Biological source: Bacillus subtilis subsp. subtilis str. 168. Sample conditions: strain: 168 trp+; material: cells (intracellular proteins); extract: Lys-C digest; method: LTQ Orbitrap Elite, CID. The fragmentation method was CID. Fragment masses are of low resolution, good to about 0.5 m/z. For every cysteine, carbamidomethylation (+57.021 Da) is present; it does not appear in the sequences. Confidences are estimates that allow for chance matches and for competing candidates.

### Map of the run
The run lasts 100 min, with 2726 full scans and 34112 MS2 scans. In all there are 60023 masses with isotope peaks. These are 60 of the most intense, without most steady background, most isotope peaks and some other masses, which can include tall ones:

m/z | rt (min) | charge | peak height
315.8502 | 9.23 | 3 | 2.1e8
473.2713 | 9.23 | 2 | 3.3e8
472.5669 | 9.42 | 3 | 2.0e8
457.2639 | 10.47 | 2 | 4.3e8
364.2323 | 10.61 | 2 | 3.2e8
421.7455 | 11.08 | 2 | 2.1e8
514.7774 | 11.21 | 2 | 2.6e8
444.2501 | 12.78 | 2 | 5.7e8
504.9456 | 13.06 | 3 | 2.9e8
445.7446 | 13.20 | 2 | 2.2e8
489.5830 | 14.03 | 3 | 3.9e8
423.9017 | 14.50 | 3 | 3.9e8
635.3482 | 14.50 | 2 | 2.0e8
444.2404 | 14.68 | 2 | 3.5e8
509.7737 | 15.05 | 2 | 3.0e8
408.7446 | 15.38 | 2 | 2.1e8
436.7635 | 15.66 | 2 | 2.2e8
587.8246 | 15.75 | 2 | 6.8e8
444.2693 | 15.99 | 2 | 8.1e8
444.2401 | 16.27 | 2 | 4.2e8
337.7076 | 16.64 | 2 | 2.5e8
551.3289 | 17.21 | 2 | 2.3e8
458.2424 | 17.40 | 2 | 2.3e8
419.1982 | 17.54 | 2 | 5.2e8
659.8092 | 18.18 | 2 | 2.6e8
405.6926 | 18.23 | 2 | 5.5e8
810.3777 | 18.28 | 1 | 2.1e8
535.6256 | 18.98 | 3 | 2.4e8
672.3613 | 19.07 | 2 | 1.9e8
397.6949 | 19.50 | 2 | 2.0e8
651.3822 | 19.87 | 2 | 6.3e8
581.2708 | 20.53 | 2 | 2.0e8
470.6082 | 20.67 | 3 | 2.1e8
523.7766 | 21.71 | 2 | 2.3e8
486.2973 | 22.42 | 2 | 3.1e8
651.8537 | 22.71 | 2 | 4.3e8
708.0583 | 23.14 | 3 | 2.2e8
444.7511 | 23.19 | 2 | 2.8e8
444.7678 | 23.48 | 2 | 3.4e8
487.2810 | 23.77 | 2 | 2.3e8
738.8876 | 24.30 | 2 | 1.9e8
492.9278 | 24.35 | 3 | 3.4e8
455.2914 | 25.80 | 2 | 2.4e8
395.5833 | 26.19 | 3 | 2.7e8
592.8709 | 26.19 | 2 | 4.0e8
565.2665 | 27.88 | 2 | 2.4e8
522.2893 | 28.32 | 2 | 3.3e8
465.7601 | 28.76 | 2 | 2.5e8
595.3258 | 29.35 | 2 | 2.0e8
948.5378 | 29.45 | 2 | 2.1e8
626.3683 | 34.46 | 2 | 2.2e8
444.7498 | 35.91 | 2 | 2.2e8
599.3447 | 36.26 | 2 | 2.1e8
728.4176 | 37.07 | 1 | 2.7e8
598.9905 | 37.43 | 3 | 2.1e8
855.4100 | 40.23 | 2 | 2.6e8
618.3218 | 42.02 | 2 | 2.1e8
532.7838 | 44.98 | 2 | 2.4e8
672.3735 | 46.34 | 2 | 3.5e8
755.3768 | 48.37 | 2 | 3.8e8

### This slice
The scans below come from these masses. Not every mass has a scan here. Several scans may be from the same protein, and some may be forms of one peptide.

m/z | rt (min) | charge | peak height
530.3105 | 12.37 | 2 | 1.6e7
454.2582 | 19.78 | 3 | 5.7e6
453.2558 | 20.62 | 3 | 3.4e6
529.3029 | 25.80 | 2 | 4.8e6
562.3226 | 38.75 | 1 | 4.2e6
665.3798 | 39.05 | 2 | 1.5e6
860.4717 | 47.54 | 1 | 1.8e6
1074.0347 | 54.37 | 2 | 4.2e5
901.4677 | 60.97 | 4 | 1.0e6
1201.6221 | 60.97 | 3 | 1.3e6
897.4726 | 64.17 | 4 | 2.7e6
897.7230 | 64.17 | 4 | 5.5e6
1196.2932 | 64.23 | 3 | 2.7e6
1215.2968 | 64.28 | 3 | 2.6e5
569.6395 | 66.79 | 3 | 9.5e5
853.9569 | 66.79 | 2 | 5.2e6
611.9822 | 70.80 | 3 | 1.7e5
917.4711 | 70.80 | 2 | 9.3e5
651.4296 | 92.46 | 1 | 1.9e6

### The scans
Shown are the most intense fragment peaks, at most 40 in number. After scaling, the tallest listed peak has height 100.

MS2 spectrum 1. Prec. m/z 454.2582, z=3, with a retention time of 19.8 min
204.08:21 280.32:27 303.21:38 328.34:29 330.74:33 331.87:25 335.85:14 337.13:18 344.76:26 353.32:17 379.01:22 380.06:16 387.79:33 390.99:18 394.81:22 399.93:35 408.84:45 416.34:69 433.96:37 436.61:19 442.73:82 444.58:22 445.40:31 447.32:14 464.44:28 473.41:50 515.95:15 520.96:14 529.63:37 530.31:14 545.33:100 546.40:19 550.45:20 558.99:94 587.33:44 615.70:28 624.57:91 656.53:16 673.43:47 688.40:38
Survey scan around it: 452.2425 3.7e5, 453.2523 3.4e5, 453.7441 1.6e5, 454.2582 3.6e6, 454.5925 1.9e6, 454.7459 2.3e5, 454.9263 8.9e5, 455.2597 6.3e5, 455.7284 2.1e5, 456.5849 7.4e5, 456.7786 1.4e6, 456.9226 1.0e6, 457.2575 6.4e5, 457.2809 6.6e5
Match: no confident match

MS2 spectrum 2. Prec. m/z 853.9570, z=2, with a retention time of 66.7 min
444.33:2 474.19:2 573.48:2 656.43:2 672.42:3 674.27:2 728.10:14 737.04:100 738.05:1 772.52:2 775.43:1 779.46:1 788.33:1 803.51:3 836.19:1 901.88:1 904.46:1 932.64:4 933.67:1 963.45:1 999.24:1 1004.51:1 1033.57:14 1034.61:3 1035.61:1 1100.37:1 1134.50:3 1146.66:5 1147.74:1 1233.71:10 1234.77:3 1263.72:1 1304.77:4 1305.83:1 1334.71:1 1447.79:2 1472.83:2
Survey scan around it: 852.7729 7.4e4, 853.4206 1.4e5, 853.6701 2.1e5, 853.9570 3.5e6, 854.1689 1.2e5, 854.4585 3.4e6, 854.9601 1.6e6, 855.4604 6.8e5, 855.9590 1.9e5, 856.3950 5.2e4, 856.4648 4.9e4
Match: YAPAASLTEMVEAILK, 99%
Protein: Malate dehydrogenase (mdh, P49814)
Peak identities: 444.33 y4 | 672.42 y6 | 803.51 y7 | 932.64 y8 | 1033.57 y9 | 1146.66 y10 | 1233.71 y11 | 1304.77 y12 | 1472.83 y14 | 737.04 y14++ | 772.52 y15++ | 474.19 b5 | 674.27 b7 | 775.43 b8 | 904.46 b9 | 1134.50 b11 | 728.10 y14-H2O++ | 656.43 b7-H2O | 933.67 y8 13C | 1034.61 y9 13C | 1147.74 y10 13C | 1234.77 y11 13C | 1305.83 y12 13C

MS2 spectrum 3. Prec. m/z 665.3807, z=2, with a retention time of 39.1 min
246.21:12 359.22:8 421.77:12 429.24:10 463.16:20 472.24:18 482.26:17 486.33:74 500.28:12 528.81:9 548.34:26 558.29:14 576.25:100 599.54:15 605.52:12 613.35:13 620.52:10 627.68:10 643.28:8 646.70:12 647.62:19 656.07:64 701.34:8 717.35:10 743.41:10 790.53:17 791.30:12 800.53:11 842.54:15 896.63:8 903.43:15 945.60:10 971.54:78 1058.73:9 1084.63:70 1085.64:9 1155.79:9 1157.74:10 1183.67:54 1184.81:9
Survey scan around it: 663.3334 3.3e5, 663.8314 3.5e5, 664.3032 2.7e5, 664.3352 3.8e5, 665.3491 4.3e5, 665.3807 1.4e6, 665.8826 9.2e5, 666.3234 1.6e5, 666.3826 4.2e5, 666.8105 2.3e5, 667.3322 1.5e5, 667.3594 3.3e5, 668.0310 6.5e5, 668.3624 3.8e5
Match: [Delta:H(2)C(2)]-IMRSVTQEIVK, 70%
Protein: Malate dehydrogenase (mdh, P49814), if the peptide is right
Peak identities: 246.21 y2 | 717.35 y6 | 903.43 y8 | 613.35 b5 | 842.54 b7 | 421.77 b7++ | 971.54 b8 | 1084.63 b9 | 1183.67 b10 | 486.33 a4 or b8++ | 656.07 parent-H2O++ | 1085.64 b9 13C | 1184.81 b10 13C

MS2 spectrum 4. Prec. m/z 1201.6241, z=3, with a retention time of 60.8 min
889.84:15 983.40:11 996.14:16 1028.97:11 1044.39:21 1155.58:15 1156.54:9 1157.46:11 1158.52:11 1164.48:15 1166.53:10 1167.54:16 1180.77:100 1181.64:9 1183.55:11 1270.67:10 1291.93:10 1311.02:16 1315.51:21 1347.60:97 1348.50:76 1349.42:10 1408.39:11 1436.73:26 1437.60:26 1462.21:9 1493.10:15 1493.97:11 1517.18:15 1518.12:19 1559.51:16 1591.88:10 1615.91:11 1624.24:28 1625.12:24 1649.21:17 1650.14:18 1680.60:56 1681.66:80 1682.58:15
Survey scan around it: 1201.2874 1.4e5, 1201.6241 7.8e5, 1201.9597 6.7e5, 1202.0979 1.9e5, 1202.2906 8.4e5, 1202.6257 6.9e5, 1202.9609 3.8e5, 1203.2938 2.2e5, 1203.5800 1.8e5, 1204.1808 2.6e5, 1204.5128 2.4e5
Match: DVTGFVLGGHGDDM[Oxidation]VPLVRYSYAGGIPLETLIPK, 90%
Protein: Malate dehydrogenase (mdh, P49814)
Peak identities: 1044.39 y19++ | 1167.54 y21++ | 1311.02 y24++ | 1436.73 y27++ | 1493.10 y28++ | 1615.91 y30++ | 983.40 b10 | 1155.58 b12 | 1270.67 b13 | 1347.60 b26++ | 1517.18 b29++ | 1624.24 b31++ | 1680.60 b32++ | 1156.54 b12 13C

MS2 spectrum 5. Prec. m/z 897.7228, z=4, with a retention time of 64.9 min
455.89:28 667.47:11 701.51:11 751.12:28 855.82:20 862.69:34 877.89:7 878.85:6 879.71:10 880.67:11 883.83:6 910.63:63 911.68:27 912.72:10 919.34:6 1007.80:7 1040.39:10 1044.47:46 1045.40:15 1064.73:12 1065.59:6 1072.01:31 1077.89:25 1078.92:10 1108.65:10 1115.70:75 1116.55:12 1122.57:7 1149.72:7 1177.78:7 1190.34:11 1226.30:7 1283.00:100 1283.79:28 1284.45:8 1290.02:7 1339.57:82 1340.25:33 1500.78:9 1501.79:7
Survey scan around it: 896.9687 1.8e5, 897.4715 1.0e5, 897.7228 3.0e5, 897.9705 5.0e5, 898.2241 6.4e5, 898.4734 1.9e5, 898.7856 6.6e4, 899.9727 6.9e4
Match: DVTGFVLGGHGDDMVPLVRYSYAGGIPLETLIPK isolated at M+1, 35%
Protein: Malate dehydrogenase (mdh, P49814), if the peptide is right
Peak identities: 910.63 y8 | 455.89 y8++ | 1044.47 y19++ | 1040.39 b11 | 701.51 b14++ | 1500.78 b15 | 751.12 b15++ | 1108.65 b21++ | 1190.34 b22++ | 1283.00 b25++ | 1339.57 b26++ | 1077.89 b31+++ | 1115.70 b32+++ | 855.82 b17++ or b25+++ | 911.68 y8 13C | 1501.79 b15 13C

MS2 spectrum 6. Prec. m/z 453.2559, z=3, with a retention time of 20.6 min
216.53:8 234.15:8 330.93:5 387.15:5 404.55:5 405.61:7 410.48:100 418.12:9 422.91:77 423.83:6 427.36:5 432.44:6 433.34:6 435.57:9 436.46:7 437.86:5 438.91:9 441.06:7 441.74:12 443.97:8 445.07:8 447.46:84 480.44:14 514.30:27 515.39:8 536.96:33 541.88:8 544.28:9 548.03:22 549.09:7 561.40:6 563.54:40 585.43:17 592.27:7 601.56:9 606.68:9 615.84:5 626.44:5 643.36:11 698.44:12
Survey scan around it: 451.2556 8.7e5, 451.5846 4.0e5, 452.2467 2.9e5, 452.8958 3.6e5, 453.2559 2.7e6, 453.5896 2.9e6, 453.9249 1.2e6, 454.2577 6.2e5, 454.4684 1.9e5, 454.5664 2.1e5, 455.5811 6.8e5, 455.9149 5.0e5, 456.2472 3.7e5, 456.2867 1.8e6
Match: ERIDAIVERTR, 99%
Protein: Malate dehydrogenase (mdh, P49814)
Peak identities: 432.44 y3 | 561.40 y4 | 330.93 y5++ | 422.91 y7++ | 480.44 y8++ | 536.96 y9++ | 410.48 y10+++ | 514.30 b4 | 585.43 b5 | 698.44 b6 | 541.88 b9++ | 544.28 y4-NH3 | 643.36 y5-NH3 | 447.46 parent-H2O+++ | 515.39 b4 13C

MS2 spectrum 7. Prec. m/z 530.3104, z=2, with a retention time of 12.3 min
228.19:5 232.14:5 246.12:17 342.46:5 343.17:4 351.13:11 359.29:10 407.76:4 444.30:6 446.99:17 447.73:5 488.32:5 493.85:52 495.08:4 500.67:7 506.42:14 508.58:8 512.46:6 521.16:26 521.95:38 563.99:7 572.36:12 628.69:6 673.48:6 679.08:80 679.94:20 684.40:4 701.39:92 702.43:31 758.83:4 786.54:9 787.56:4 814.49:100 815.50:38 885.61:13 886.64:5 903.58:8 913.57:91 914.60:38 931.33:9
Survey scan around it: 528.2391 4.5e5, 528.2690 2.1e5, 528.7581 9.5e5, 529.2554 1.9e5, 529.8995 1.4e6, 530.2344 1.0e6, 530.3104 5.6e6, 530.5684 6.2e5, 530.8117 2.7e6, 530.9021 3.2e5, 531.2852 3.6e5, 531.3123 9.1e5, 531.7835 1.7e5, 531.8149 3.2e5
Match: RSVTQEIVK, 99%
Protein: Malate dehydrogenase (mdh, P49814)
Peak identities: 246.12 y2 | 359.29 y3 | 488.32 y4 | 903.58 y8 | 343.17 b3 | 444.30 b4 | 572.36 b5 | 701.39 b6 | 814.49 b7 | 407.76 b7++ | 913.57 b8 | 228.19 y2-H2O | 684.40 b6-NH3 | 673.48 a6 | 786.54 a7 | 885.61 y8-H2O or a8 | 521.16 parent-H2O++ | 702.43 b6 13C | 815.50 b7 13C | 914.60 b8 13C

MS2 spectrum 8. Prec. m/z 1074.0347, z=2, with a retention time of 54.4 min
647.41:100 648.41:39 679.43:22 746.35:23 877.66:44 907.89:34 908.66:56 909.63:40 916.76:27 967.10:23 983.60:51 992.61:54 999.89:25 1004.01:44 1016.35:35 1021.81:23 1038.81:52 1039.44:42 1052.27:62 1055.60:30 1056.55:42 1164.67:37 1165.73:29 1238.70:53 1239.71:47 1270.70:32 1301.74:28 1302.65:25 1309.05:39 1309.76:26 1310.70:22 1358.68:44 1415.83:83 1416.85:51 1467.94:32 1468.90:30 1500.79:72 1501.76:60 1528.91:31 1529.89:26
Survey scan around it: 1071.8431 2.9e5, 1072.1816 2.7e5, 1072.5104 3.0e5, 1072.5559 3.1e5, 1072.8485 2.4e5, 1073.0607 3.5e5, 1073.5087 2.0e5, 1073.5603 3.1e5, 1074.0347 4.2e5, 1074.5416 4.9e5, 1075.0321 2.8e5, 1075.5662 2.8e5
Match: DVTGFVLGGHGDDMVPLVRY, 99%
Protein: Malate dehydrogenase (mdh, P49814)
Peak identities: 647.41 y5 | 877.66 y7 | 992.61 y8 | 1164.67 y10 | 1301.74 y11 | 1358.68 y12 | 1415.83 y13 | 1528.91 y14 | 916.76 y17++ | 967.10 y18++ | 983.60 b10 | 1270.70 b13 | 1500.79 b15 | 648.41 y5 13C | 1165.73 y10 13C | 1302.65 y11 13C | 1416.85 y13 13C | 1501.76 b15 13C | 1529.89 y14 13C

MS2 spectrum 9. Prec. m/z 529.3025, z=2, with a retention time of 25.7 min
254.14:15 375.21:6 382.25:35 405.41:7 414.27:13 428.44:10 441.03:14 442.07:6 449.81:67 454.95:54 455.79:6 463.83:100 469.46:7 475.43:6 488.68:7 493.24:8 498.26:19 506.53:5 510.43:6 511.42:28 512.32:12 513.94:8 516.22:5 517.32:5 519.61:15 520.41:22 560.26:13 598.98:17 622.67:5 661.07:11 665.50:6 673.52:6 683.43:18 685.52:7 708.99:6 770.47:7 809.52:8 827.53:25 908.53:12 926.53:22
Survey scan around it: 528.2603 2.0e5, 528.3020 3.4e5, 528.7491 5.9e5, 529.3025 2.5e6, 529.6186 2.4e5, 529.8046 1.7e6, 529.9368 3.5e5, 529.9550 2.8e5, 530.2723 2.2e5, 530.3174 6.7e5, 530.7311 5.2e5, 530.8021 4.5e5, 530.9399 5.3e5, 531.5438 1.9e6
Match: ERVIGQSGVL, 99%
Protein: Malate dehydrogenase (mdh, P49814)
Peak identities: 375.21 y4 | 560.26 y6 | 673.52 y7 | 498.26 b4 | 683.43 b6 | 770.47 b7 | 827.53 b8 | 414.27 b8++ | 926.53 b9 | 463.83 b9++ | 665.50 b6-H2O | 809.52 b8-H2O | 908.53 b9-H2O | 454.95 b9-H2O++ | 520.41 parent-H2O++

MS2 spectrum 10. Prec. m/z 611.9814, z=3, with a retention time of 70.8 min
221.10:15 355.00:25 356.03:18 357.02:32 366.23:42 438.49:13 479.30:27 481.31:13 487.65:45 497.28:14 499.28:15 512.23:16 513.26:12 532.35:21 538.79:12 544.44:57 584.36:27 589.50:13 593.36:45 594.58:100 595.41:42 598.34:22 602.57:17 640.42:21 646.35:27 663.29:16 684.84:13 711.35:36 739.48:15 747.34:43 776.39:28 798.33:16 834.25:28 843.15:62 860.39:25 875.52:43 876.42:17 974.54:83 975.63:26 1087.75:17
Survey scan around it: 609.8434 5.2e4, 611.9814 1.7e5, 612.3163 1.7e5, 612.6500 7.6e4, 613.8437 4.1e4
Match: YSPDSIIVVLTNPVDAM, 99%
Protein: Malate dehydrogenase (mdh, P49814)
Peak identities: 221.10 y2 | 532.35 y5 | 646.35 y6 | 747.34 y7 | 860.39 y8 | 663.29 b6 | 776.39 b7 | 875.52 b8 | 438.49 b8++ | 974.54 b9 | 487.65 b9++ | 1087.75 b10 | 544.44 b10++ | 594.58 b11++ | 843.15 b16++ | 876.42 b8 13C | 975.63 b9 13C

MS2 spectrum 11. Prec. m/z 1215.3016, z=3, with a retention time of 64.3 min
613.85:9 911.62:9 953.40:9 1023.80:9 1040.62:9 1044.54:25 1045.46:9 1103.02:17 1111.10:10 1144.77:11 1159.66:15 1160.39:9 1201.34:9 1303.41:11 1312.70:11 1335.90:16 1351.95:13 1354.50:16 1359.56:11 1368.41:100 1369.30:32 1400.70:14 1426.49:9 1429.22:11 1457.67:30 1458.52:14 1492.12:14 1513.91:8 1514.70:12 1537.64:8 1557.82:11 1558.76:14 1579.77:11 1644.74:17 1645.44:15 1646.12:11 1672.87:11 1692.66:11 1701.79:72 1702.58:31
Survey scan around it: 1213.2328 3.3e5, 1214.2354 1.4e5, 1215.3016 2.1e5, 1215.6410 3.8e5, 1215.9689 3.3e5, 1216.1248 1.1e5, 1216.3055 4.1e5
Match: unassigned

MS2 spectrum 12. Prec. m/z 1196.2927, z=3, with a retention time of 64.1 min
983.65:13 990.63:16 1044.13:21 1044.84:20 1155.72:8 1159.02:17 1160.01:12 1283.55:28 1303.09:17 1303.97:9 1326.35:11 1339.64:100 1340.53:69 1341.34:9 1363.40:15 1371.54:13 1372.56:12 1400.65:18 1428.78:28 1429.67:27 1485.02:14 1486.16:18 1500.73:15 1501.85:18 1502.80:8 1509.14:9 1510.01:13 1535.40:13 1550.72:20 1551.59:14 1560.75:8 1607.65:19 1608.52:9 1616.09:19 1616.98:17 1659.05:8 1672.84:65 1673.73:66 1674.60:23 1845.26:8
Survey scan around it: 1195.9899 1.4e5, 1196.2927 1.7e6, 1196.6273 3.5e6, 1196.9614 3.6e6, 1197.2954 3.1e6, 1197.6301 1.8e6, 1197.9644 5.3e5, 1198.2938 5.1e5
Compared with scan 4, the neutral mass is about 15.99 Da lighter. Recurring here: that scan's b12 and y19++. Shifted by that mass, divided by the ion's charge: scan 4's b26++ to 1339.64, b29++ to 1509.14, b31++ to 1616.09, b32++ to 1672.84, y24++ to 1303.09.
Match: DVTGFVLGGHGDDMVPLVRYSYAGGIPLETLIPK, 90%
Protein: Malate dehydrogenase (mdh, P49814)
Peak identities: 1044.13 y19++ | 1159.02 y21++ | 1303.09 y24++ | 1485.02 y28++ | 1155.72 b12 | 1500.73 b15 | 1339.64 b26++ | 1509.14 b29++ | 1616.09 b31++ | 1672.84 b32++ | 983.65 b19++ or b10 | 1371.54 y25++ or y13

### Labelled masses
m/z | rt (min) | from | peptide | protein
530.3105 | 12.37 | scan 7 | RSVTQEIVK | mdh
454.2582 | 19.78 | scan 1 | unassigned | -
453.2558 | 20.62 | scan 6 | ERIDAIVERTR | mdh
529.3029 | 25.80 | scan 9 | ERVIGQSGVL | mdh
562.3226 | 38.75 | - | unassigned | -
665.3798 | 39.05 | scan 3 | [Delta:H(2)C(2)]-IMRSVTQEIVK (uncertain) | mdh, if the peptide is right
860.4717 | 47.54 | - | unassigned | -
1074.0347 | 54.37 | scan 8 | DVTGFVLGGHGDDMVPLVRY | mdh
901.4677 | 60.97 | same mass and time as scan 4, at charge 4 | DVTGFVLGGHGDDM[Oxidation]VPLVRYSYAGGIPLETLIPK | mdh
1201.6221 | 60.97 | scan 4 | DVTGFVLGGHGDDM[Oxidation]VPLVRYSYAGGIPLETLIPK | mdh
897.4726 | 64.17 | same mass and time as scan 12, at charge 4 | DVTGFVLGGHGDDMVPLVRYSYAGGIPLETLIPK | mdh
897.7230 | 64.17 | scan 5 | DVTGFVLGGHGDDMVPLVRYSYAGGIPLETLIPK isolated at M+1 (only a guess) | mdh, if the peptide is right
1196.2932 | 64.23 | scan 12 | DVTGFVLGGHGDDMVPLVRYSYAGGIPLETLIPK | mdh
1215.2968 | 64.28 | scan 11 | unassigned | -
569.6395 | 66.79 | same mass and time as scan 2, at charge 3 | YAPAASLTEMVEAILK | mdh
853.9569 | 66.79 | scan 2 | YAPAASLTEMVEAILK | mdh
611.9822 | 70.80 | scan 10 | YSPDSIIVVLTNPVDAM | mdh
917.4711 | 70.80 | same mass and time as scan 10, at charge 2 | YSPDSIIVVLTNPVDAM | mdh
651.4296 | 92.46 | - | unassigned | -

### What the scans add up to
- Scans 2, 4, 6, 7, 8, 9, 10 and 12: 7 peptides of Malate dehydrogenase (mdh, P49814). These scans cover residues 105-130, 143-152, 171-215 and 232-247 of its 312 residues. Scans 3 and 5 may belong here too.